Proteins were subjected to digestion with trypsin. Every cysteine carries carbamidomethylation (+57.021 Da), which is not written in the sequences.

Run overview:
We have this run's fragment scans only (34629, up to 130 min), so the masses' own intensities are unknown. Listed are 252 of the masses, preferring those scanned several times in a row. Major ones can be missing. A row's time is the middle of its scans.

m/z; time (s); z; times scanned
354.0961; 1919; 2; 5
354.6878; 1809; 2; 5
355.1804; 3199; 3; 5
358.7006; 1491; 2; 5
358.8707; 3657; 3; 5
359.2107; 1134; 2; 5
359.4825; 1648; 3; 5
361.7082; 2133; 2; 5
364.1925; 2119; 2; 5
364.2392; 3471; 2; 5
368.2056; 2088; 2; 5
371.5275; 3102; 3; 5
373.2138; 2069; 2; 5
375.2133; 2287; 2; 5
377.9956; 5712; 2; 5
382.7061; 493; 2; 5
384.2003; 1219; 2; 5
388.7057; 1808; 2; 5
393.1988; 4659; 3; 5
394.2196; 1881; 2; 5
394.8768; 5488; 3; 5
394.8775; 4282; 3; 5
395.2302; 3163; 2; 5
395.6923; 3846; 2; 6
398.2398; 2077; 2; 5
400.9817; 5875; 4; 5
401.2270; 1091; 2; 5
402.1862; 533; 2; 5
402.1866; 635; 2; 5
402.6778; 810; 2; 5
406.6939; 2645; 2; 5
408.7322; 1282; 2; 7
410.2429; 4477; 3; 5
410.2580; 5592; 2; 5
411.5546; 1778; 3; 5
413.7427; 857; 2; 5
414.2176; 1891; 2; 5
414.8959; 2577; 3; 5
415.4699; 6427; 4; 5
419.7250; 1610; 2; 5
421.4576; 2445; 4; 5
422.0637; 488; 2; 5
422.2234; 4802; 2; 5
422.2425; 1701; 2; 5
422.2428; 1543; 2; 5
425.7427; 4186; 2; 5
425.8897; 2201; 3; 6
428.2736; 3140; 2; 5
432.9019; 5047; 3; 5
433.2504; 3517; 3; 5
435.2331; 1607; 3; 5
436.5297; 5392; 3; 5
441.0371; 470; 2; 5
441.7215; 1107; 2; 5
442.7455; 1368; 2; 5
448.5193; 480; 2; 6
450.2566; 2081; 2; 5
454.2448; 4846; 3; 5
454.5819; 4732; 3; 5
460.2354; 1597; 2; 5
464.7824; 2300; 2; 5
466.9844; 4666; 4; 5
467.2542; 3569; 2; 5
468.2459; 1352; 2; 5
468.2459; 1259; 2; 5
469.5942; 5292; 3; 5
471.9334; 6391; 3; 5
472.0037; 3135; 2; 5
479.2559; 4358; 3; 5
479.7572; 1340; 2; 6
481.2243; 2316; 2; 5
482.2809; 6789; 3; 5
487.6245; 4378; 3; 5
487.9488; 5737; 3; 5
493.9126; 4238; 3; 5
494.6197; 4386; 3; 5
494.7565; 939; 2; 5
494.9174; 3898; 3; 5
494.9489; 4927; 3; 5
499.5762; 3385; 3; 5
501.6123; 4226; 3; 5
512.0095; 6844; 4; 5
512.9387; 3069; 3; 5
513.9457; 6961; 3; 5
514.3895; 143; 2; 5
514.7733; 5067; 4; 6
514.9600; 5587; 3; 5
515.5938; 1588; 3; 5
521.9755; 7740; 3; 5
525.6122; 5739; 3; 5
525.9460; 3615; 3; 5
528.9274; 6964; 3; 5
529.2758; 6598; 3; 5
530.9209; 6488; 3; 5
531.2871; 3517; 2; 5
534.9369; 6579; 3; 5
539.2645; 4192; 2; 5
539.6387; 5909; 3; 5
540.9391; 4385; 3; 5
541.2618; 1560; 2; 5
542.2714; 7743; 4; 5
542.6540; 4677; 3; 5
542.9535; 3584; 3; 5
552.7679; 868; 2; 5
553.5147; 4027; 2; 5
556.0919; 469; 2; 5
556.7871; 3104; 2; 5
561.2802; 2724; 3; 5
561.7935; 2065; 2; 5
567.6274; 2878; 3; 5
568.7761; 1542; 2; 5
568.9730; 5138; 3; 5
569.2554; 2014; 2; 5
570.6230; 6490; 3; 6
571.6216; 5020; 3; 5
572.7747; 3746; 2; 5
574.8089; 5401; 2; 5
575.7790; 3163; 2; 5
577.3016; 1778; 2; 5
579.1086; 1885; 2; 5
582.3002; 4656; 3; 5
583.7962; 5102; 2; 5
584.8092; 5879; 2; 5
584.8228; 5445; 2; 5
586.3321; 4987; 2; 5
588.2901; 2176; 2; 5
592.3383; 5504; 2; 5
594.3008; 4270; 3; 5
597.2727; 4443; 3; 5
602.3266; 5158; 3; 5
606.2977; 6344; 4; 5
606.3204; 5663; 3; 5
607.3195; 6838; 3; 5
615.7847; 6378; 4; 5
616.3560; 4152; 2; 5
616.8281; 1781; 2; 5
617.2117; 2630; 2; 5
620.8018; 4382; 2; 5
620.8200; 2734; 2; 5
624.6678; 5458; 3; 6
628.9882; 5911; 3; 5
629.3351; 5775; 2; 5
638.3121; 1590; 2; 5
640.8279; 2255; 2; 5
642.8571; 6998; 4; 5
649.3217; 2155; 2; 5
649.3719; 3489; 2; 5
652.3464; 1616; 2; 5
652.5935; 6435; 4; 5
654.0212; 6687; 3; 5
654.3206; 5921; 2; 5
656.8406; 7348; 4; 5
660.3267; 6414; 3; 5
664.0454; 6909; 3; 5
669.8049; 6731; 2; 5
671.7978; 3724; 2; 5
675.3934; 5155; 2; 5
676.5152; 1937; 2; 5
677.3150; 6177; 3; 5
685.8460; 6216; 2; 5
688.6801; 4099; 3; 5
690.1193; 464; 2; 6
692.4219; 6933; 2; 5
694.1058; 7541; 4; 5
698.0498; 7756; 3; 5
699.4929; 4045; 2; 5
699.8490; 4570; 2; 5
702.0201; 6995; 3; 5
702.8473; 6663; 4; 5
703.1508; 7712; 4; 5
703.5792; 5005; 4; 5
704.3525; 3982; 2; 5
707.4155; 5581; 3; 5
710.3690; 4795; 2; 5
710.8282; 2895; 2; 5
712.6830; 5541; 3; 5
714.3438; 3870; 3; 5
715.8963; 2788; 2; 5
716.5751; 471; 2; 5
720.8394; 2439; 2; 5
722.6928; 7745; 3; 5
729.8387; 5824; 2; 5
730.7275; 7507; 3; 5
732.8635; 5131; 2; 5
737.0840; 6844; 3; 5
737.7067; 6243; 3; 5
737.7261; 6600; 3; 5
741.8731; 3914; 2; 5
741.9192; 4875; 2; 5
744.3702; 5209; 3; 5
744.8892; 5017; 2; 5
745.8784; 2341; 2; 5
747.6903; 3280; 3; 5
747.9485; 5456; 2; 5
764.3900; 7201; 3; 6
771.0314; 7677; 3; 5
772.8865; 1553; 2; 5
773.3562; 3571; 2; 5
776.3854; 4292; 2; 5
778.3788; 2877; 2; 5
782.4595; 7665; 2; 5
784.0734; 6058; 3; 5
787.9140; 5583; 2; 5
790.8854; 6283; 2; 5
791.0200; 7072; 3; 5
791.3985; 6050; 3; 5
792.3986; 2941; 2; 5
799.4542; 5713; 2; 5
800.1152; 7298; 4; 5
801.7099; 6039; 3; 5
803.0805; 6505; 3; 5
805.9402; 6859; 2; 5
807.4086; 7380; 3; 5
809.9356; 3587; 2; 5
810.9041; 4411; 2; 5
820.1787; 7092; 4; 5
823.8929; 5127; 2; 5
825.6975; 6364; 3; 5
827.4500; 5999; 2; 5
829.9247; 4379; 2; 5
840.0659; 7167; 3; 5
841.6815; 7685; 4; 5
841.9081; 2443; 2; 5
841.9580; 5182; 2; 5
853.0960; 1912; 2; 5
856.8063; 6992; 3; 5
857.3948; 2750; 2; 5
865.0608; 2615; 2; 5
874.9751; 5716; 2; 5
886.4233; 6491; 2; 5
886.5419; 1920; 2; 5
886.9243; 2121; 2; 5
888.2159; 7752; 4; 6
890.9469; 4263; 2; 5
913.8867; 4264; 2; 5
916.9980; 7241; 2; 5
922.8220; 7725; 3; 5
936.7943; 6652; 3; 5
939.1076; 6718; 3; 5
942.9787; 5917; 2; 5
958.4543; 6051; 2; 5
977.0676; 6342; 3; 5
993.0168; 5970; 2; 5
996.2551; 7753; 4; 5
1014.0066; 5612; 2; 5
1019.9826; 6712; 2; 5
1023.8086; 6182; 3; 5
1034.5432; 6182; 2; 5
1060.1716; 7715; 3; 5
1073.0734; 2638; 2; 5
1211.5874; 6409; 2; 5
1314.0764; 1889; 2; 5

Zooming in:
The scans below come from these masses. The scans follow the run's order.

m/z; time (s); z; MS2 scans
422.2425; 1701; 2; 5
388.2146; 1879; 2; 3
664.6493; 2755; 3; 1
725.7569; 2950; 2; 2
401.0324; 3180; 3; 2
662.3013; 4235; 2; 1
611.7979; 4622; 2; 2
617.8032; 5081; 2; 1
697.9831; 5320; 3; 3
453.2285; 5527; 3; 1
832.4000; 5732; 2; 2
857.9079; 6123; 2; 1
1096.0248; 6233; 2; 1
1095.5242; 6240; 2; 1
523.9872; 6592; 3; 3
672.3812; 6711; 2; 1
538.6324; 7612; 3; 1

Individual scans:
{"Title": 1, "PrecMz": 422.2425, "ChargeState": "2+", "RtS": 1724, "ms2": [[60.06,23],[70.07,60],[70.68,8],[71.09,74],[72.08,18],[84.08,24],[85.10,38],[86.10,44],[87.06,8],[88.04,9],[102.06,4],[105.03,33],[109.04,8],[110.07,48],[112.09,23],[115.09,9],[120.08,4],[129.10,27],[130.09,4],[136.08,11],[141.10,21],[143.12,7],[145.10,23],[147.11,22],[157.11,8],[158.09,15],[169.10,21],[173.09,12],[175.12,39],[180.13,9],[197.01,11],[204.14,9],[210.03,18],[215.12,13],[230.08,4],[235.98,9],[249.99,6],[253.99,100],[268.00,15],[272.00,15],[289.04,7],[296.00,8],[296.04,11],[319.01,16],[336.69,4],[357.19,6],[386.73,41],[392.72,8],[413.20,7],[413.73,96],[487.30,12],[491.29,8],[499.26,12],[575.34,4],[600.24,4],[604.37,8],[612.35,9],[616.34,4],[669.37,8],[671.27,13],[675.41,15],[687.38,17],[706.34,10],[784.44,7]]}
Proposed sequence: RAEAALGR - secure
Annotation: 413.73 (parent-NH3++), 86.10 (imm L/I), 175.12 (y1), 112.09 (imm R-NH3), 687.38 (y7), 158.09 (y1-NH3), 215.12 (y2-NH3), 499.26 (b5), 487.30 (y5), 612.35 (b6), 669.37 (b7), 157.11 (y1-H2O), 357.19 (b3), 616.34 (y6), 102.06 (imm E)

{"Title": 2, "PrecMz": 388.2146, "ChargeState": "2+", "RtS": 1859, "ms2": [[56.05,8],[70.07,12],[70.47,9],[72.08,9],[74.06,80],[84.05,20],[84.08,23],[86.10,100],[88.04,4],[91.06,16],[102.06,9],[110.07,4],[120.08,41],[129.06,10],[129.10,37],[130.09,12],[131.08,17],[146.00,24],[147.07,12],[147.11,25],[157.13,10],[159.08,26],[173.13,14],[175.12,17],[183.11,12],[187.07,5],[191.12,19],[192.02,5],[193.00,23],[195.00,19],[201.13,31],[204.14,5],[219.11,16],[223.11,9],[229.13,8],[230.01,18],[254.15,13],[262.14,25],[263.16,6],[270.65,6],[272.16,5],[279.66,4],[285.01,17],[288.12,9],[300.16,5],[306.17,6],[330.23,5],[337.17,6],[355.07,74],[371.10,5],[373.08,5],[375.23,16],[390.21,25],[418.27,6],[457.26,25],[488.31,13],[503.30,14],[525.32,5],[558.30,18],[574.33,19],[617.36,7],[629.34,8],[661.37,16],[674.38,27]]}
Proposed sequence: TGEILDK - secure
Annotation: 86.10 (imm L/I), 74.06 (a1), 129.10 (y1-H2O), 674.38 (y6), 159.08 (b2), 262.14 (y2), 147.11 (y1), 84.08 (imm K-NH3), 84.05 (imm E-H2O), 131.08 (a2), 375.23 (y3), 488.31 (y4), 130.09 (y1-NH3), 102.06 (imm E), 288.12 (b3), 617.36 (y5), 300.16 (int GEI), 88.04 (imm D)

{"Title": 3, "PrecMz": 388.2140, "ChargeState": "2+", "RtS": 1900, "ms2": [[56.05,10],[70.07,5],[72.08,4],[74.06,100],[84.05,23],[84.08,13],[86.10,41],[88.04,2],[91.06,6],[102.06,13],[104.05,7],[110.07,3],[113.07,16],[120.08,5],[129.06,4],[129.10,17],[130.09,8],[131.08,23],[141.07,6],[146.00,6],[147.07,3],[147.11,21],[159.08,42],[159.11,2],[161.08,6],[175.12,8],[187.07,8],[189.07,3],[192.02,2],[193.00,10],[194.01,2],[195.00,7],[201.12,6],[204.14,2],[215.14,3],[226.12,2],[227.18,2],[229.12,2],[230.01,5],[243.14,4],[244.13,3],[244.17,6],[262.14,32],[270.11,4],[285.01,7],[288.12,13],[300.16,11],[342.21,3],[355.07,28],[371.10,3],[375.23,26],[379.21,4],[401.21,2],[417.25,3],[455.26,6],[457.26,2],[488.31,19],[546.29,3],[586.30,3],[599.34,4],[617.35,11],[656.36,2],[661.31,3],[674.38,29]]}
Same precursor as scan 2. The peaks in common include that scan's b2, b3, y1, y2, y3, y4, y5 and y6.
Proposed sequence: TGEILDK - secure
Annotation: 74.06 (a1), 159.08 (b2), 86.10 (imm L/I), 262.14 (y2), 674.38 (y6), 375.23 (y3), 131.08 (a2), 84.05 (imm E-H2O), 147.11 (y1), 488.31 (y4), 129.10 (y1-H2O), 288.12 (b3), 102.06 (imm E), 84.08 (imm K-NH3), 300.16 (int GEI), 617.35 (y5), 130.09 (y1-NH3), 187.07 (int GE), 141.07 (b2-H2O), 201.12 (int LD-CO), 599.34 (y5-H2O), 379.21 (parent-H2O++), 270.11 (b3-H2O), 243.14 (int EI), 342.21 (int ILD), 215.14 (int EI-CO), 244.13 (y2-H2O), 401.21 (b4), 656.36 (y6-H2O), 229.12 (int LD), 227.18 (int IL), 88.04 (imm D)

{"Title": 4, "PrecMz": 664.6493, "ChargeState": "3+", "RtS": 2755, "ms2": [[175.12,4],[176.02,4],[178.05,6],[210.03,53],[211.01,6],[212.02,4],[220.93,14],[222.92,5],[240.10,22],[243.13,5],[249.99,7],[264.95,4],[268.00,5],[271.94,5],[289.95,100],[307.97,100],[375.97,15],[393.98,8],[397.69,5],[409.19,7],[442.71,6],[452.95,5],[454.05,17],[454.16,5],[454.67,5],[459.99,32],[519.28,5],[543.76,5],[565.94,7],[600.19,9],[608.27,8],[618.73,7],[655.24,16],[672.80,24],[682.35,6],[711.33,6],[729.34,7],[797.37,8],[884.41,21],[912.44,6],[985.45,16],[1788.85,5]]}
Proposed sequence: not identified

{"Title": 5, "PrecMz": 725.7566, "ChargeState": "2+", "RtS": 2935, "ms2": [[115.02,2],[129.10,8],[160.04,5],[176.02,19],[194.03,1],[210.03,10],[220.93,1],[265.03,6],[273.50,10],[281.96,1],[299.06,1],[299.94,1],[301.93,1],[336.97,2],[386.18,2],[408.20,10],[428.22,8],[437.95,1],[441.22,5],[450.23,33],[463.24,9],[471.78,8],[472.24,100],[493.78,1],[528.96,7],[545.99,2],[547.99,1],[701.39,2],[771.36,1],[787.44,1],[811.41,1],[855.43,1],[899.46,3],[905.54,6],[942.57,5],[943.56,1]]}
Proposed sequence: no reliable match

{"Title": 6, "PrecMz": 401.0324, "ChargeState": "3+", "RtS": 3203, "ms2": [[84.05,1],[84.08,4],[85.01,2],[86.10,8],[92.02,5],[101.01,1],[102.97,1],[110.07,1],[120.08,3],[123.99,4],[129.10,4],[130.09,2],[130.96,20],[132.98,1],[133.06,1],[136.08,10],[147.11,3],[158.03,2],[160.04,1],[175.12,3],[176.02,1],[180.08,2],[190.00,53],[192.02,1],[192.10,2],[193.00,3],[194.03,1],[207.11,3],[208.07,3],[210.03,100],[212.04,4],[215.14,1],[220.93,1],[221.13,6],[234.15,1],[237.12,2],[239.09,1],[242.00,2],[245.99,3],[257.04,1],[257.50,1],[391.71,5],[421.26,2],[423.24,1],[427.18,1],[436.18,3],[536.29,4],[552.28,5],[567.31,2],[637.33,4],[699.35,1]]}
Proposed sequence: none found

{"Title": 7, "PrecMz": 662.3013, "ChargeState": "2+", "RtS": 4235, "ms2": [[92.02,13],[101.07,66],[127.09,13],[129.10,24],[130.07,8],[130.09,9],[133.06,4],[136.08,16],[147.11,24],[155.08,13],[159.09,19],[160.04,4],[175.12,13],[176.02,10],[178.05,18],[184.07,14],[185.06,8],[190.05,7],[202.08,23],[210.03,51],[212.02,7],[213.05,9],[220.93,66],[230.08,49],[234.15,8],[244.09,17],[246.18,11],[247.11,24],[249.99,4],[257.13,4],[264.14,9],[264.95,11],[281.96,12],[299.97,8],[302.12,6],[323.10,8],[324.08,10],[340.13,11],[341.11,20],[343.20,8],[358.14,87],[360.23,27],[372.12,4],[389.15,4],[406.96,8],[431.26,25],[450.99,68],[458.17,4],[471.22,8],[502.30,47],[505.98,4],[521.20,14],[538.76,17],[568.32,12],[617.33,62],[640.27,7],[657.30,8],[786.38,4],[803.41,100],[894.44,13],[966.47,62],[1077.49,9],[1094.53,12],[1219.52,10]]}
Proposed sequence: NDQYWDAANVK - secure
Annotation: 803.41 (y7), 358.14 (b3), 101.07 (imm Q), 966.47 (y8), 617.33 (y6), 230.08 (b2), 502.30 (y5), 360.23 (y3), 431.26 (y4), 129.10 (y1-H2O), 147.11 (y1), 202.08 (a2), 341.11 (b3-NH3), 159.09 (imm W), 538.76 (y9-H2O++), 244.09 (int DQ), 136.08 (imm Y), 521.20 (b4), 1094.53 (y9), 340.13 (b3-H2O), 246.18 (y2), 213.05 (b2-NH3), 130.09 (y1-NH3), 343.20 (y3-NH3), 302.12 (int WD), 257.13 (int AAN), 786.38 (y7-NH3)

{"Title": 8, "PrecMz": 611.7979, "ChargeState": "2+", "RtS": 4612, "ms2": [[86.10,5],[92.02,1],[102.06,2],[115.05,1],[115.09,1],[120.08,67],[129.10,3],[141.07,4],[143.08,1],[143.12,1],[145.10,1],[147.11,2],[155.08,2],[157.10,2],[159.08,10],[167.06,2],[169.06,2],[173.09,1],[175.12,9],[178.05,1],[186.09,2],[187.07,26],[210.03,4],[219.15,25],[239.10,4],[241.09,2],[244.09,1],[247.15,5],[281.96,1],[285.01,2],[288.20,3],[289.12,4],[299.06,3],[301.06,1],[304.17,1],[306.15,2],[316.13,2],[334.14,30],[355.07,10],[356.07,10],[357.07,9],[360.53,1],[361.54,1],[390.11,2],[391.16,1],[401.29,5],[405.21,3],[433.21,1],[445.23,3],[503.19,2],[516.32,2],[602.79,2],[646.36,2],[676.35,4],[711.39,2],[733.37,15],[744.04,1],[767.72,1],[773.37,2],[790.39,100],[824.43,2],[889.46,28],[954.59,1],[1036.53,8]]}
Proposed sequence: GEFVGGCDIIR - secure
Annotation: 790.39 (y7), 120.08 (imm F), 334.14 (b3), 889.46 (y8), 187.07 (b2), 219.15 (int FV-CO), 733.37 (y6), 159.08 (a2), 175.12 (y1), 1036.53 (y9), 86.10 (imm L/I), 401.29 (y3), 247.15 (int FV), 676.35 (y5), 129.10 (int VG-CO), 445.23 (y8++), 288.20 (y2), 405.21 (a4), 306.15 (a3), 516.32 (y4), 157.10 (int VG), 169.06 (b2-H2O), 316.13 (b3-H2O), 102.06 (imm E), 773.37 (y7-NH3), 390.11 (int GGCD), 602.79 (parent-H2O++), 433.21 (b4), 304.17 (int FVG), 115.05 (int GG)

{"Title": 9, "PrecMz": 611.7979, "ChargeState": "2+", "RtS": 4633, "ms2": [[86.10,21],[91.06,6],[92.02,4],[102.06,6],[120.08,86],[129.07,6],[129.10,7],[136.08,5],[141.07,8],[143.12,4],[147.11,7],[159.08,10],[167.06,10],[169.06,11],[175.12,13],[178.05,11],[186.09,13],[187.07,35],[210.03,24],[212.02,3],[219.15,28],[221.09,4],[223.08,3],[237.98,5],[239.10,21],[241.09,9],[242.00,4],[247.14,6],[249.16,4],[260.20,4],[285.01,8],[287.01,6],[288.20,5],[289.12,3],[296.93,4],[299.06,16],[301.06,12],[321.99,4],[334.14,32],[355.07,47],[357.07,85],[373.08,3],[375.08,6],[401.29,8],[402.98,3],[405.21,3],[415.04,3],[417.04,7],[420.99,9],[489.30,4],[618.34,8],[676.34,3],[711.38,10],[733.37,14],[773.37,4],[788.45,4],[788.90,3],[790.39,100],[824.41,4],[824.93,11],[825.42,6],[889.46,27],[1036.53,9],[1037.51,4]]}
Same precursor as scan 8 and at about the same time. The peaks in common include that scan's y1, y2, y3, y5, y6, y7, y8 and y9.
Proposed sequence: GEFVGGCDIIR - secure
Annotation: 790.39 (y7), 120.08 (imm F), 187.07 (b2), 334.14 (b3), 219.15 (int FV-CO), 889.46 (y8), 86.10 (imm L/I), 733.37 (y6), 175.12 (y1), 169.06 (b2-H2O), 159.08 (a2), 1036.53 (y9), 401.29 (y3), 102.06 (imm E), 247.14 (int FV), 288.20 (y2), 773.37 (y7-NH3), 676.34 (y5)

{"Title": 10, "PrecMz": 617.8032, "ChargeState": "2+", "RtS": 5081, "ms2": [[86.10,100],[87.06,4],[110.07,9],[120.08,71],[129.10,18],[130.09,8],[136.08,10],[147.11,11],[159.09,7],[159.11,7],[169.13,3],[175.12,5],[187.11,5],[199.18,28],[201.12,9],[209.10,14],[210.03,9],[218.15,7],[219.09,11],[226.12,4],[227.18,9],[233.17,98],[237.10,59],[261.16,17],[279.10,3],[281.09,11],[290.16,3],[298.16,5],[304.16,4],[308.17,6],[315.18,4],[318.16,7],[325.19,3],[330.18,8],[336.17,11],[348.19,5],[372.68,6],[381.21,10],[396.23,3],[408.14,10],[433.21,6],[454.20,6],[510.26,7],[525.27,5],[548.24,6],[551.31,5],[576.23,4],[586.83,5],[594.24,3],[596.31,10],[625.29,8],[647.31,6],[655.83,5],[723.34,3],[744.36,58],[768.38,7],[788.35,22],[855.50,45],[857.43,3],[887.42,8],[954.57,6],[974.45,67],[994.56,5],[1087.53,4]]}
Proposed sequence: FISVYDEYAK - secure
Annotation: 86.10 (imm L/I), 233.17 (a2), 120.08 (imm F), 974.45 (y8), 788.35 (y6), 129.10 (y1-H2O), 261.16 (b2), 147.11 (y1), 381.21 (y3), 408.14 (int YDE), 136.08 (imm Y), 201.12 (y2-NH3), 330.18 (b3-H2O), 625.29 (y5), 130.09 (y1-NH3), 887.42 (y7), 510.26 (y4), 159.11 (int SV-CO), 218.15 (y2), 187.11 (int SV), 348.19 (b3), 1087.53 (y9), 279.10 (int YD)
Probably mixed in: IIWKPQNNIPVDEER (3+), giving 175.12 (y1), 227.18 (b2), 304.16 (y2), 433.21 (y3), 548.24 (y4), 647.31 (y5), 744.36 (y6)

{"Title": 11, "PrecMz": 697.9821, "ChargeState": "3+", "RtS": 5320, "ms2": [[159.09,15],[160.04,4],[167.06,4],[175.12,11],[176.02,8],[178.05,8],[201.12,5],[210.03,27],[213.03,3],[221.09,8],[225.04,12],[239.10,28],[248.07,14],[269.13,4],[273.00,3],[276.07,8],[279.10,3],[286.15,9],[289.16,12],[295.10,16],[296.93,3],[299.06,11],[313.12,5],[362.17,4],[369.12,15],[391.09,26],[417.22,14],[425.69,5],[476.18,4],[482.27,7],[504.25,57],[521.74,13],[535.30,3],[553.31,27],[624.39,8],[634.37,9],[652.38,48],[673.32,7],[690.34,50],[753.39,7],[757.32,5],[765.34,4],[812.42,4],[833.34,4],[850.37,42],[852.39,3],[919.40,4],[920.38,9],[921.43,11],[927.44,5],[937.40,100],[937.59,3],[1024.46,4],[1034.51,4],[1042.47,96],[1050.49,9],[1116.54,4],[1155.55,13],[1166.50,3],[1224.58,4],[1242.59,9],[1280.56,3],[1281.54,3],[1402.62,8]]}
Proposed sequence: ERPVAVCDDISCWSQNR - secure
Annotation: 937.40 (y7), 1042.47 (b9), 504.25 (y4), 690.34 (y5), 652.38 (b6), 850.37 (y6), 553.31 (b5), 391.09 (int CDD), 159.09 (imm W), 417.22 (y3), 248.07 (int SC), 521.74 (b9++), 1155.55 (b10), 289.16 (y2), 175.12 (y1), 634.37 (b6-H2O), 1050.49 (y8), 1242.59 (b11), 286.15 (b2), 920.38 (y7-NH3), 1402.62 (b12), 624.39 (a6), 276.07 (int CD), 482.27 (b4), 927.44 (b8), 201.12 (int IS), 425.69 (y6++), 476.18 (int DISC), 812.42 (b7), 1224.58 (b11-H2O), 833.34 (y6-NH3), 269.13 (b2-NH3), 1024.46 (b9-H2O), 535.30 (b5-H2O), 1280.56 (y10)

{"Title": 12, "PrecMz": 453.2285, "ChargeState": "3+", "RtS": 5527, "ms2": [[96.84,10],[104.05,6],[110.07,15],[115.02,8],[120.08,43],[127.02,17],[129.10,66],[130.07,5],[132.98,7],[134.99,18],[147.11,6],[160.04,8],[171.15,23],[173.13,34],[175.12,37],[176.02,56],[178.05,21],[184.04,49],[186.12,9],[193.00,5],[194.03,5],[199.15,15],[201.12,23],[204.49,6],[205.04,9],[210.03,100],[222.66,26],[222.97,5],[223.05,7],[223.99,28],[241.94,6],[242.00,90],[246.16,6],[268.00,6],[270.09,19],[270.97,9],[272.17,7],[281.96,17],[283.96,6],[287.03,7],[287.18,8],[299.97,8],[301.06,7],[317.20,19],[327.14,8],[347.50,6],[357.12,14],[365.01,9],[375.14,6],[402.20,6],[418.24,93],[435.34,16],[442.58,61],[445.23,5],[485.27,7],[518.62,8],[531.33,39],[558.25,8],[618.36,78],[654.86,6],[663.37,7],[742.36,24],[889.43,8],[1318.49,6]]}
Proposed sequence: no peptide assigned

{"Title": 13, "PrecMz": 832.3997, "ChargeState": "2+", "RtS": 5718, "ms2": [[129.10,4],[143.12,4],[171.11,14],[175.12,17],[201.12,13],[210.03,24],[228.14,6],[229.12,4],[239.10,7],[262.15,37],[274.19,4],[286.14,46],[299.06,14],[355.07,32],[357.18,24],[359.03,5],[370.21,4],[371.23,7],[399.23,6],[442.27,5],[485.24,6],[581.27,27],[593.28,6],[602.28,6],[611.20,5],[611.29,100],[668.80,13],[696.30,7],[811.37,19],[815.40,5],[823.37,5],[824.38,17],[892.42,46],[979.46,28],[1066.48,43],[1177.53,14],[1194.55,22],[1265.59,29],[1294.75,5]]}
Proposed sequence: GLDIAQSSPVDGFDSR - secure
Annotation: 286.14 (b3), 892.42 (y8), 1066.48 (y10), 262.15 (y2), 1265.59 (y12), 979.46 (y9), 581.27 (y5), 1194.55 (y11), 175.12 (y1), 171.11 (b2), 201.12 (int LD-CO), 371.23 (a4), 696.30 (y6), 399.23 (b4), 229.12 (int LD), 143.12 (a2)

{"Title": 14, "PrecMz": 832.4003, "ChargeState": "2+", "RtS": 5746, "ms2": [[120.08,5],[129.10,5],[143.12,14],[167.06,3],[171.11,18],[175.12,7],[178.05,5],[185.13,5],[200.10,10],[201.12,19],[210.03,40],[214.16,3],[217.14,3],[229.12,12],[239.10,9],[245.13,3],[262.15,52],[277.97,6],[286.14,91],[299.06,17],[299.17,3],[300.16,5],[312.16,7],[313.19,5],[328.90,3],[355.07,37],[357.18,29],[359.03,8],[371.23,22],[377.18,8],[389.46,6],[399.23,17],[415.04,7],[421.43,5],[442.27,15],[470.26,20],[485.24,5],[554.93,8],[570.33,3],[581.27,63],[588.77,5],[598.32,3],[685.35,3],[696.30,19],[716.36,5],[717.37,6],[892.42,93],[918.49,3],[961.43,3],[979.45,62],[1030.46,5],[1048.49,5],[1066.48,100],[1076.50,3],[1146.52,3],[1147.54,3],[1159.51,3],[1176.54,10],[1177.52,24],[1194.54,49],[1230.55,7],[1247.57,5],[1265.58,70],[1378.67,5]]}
Same precursor as scan 13 and at about the same time. The peaks in common include scan 13's y2, y5, y6, y8, y9, y10, y11 and y12.
Proposed sequence: GLDIAQSSPVDGFDSR - secure
Annotation: 1066.48 (y10), 892.42 (y8), 286.14 (b3), 1265.58 (y12), 581.27 (y5), 979.45 (y9), 262.15 (y2), 1194.54 (y11), 1177.52 (y11-NH3), 371.23 (a4), 470.26 (b5), 201.12 (int LD-CO), 696.30 (y6), 171.11 (b2), 399.23 (b4), 442.27 (a5), 143.12 (a2), 229.12 (int LD), 200.10 (int AQ), 1176.54 (y11-H2O), 377.18 (y3), 175.12 (y1), 312.16 (int PVD), 1247.57 (y12-H2O), 185.13 (int IA), 300.16 (int DIA), 1378.67 (y13), 588.77 (y11-H2O++), 120.08 (imm F), 313.19 (int IAQ), 685.35 (b7), 570.33 (a6), 961.43 (y9-H2O), 598.32 (b6)

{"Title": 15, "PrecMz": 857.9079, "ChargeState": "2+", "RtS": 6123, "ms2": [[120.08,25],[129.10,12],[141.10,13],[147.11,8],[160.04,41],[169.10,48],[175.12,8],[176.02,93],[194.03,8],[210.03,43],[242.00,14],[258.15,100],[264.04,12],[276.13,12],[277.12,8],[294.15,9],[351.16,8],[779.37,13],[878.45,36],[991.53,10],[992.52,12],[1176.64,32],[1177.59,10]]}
Proposed sequence: no confident match

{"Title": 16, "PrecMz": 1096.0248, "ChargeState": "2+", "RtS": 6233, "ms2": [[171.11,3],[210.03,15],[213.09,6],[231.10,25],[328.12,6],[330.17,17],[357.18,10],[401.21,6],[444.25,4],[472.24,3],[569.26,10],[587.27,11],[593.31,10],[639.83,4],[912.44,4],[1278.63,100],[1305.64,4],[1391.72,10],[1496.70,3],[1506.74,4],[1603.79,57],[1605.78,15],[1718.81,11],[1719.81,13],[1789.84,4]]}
Proposed sequence: TEVAADPDIPAGTEMVSMTVR at M+1 - probable
Annotation: 1278.63 (y12), 1603.79 (y15), 231.10 (b2), 330.17 (b3), 1719.81 (y16 isotope), 587.27 (b6), 1718.81 (y16), 1391.72 (y13), 569.26 (b6-H2O), 357.18 (int VAAD), 593.31 (y5), 401.21 (b4), 328.12 (int DPD), 213.09 (b2-H2O), 912.44 (b9), 1506.74 (y14), 444.25 (a5), 1789.84 (y17), 472.24 (b5), 171.11 (int VA)

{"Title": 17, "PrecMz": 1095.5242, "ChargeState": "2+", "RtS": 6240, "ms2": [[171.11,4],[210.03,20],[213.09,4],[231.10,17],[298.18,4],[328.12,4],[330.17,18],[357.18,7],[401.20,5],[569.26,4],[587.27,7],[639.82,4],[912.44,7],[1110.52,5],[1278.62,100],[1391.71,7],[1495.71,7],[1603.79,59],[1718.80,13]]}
Proposed sequence: TEVAADPDIPAGTEMVSMTVR - probable
Annotation: 1278.62 (y12), 1603.79 (y15), 330.17 (b3), 231.10 (b2), 1718.80 (y16), 357.18 (int VAAD), 912.44 (b9), 1391.71 (y13), 587.27 (b6), 401.20 (b4), 1110.52 (y10), 328.12 (int DPD), 213.09 (b2-H2O), 171.11 (int VA), 569.26 (b6-H2O), 639.82 (y12++)

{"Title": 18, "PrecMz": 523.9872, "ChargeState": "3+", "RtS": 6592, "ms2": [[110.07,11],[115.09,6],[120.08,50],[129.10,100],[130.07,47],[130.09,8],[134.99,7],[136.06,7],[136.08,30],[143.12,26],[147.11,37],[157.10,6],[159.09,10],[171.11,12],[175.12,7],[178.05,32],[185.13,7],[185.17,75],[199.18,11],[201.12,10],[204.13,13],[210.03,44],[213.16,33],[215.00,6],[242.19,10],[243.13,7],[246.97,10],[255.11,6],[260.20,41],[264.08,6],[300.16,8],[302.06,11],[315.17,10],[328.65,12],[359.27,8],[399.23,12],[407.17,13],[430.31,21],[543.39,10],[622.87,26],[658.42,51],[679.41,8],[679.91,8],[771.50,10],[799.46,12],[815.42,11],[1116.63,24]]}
Proposed sequence: VLLKDETLDLAVLK - secure
Annotation: 129.10 (y1-H2O), 185.17 (a2), 658.42 (y6), 260.20 (y2), 147.11 (y1), 213.16 (b2), 622.87 (y11++), 1116.63 (y10), 430.31 (y4), 399.23 (int DLAV), 799.46 (b7), 242.19 (y2-H2O), 771.50 (y7), 543.39 (y5), 130.09 (y1-NH3), 359.27 (y3), 300.16 (int DLA), 679.91 (y12++ isotope), 679.41 (y12++)

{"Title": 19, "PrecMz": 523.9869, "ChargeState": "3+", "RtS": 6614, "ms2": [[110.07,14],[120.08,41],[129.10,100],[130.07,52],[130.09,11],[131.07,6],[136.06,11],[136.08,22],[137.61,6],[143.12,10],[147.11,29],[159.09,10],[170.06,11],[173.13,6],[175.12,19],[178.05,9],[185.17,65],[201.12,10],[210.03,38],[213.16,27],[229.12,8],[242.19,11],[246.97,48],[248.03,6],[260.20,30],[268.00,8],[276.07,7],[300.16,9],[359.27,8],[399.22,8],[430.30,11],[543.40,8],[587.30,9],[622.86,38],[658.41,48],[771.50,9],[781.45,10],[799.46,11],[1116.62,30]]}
The same precursor as scan 18 and at about the same time. Shared peaks include that scan's y2, y3, y4, y5, y6, y7, y10 and y11++.
Proposed sequence: VLLKDETLDLAVLK - secure
Annotation: 129.10 (y1-H2O), 185.17 (a2), 658.41 (y6), 622.86 (y11++), 1116.62 (y10), 260.20 (y2), 147.11 (y1), 213.16 (b2), 242.19 (y2-H2O), 130.09 (y1-NH3), 799.46 (b7), 430.30 (y4), 201.12 (int LD-CO), 781.45 (b7-H2O), 771.50 (y7), 300.16 (int DLA), 399.22 (int DLAV), 543.40 (y5), 229.12 (int LD), 359.27 (y3)

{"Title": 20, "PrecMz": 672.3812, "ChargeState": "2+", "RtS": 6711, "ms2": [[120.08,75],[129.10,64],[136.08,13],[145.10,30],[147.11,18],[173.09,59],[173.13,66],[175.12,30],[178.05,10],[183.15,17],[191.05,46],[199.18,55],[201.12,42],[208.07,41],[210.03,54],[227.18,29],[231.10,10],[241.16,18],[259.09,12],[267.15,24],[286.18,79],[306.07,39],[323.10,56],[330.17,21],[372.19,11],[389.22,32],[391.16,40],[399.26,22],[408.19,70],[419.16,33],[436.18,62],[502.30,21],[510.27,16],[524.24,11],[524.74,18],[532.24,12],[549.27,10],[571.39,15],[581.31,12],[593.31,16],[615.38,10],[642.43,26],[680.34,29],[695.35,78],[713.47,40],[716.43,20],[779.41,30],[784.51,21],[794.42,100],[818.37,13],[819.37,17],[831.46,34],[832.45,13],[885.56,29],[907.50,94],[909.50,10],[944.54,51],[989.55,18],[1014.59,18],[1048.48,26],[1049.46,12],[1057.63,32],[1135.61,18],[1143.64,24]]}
Proposed sequence: SIEETAAAIVALR - secure
Annotation: 173.13 (a2), 201.12 (b2), 713.47 (y7), 175.12 (y1), 885.56 (y9), 642.43 (y6), 1143.64 (y11), 784.51 (y8), 330.17 (b3), 571.39 (y5)
Probably mixed in: TAIILDTILNQK (2+), giving 147.11 (y1), 173.09 (b2), 286.18 (b3), 389.22 (y3), 399.26 (b4), 502.30 (y4), 615.38 (y5), 716.43 (y6), 831.46 (y7), 944.54 (y8), 1057.63 (y9)

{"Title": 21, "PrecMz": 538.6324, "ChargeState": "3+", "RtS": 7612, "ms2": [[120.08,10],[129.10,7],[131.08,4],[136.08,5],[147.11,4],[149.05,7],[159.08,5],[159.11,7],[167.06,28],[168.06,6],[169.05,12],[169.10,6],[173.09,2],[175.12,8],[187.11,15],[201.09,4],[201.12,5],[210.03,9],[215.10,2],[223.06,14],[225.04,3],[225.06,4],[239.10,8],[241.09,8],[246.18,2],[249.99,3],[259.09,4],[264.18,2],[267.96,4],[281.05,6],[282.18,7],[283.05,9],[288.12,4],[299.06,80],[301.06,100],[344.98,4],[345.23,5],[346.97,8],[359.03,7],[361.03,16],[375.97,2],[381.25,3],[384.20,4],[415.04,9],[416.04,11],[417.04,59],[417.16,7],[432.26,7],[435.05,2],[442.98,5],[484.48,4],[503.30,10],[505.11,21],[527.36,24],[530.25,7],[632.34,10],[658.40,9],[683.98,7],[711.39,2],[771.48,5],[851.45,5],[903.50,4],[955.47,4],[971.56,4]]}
Proposed sequence: SAEEIIAELMPAIVK - probable
Annotation: 527.36 (y5), 658.40 (y6), 530.25 (b5), 417.16 (b4), 129.10 (y1-H2O), 159.08 (b2), 771.48 (y7), 131.08 (a2), 147.11 (y1), 971.56 (y9), 288.12 (b3), 264.18 (y5++), 246.18 (y2)
Probably mixed in: DVFVHISAIEASGLR (3+), giving 175.12 (y1), 215.10 (b2), 345.23 (y3), 432.26 (y4), 503.30 (y5), 632.34 (y6), 711.39 (b6), 903.50 (y9)

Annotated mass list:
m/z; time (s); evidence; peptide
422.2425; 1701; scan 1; RAEAALGR
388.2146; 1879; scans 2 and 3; TGEILDK
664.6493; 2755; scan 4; not assigned
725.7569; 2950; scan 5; not assigned
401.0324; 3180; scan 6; not assigned
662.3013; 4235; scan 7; NDQYWDAANVK
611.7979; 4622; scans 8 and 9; GEFVGGCDIIR
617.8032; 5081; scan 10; FISVYDEYAK
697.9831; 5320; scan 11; ERPVAVCDDISCWSQNR
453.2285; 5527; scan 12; not assigned
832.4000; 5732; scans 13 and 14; GLDIAQSSPVDGFDSR
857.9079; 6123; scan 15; not assigned
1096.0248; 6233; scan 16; TEVAADPDIPAGTEMVSMTVR at M+1
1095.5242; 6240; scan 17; TEVAADPDIPAGTEMVSMTVR
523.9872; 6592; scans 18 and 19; VLLKDETLDLAVLK
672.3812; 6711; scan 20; SIEETAAAIVALR
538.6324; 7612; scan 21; SAEEIIAELMPAIVK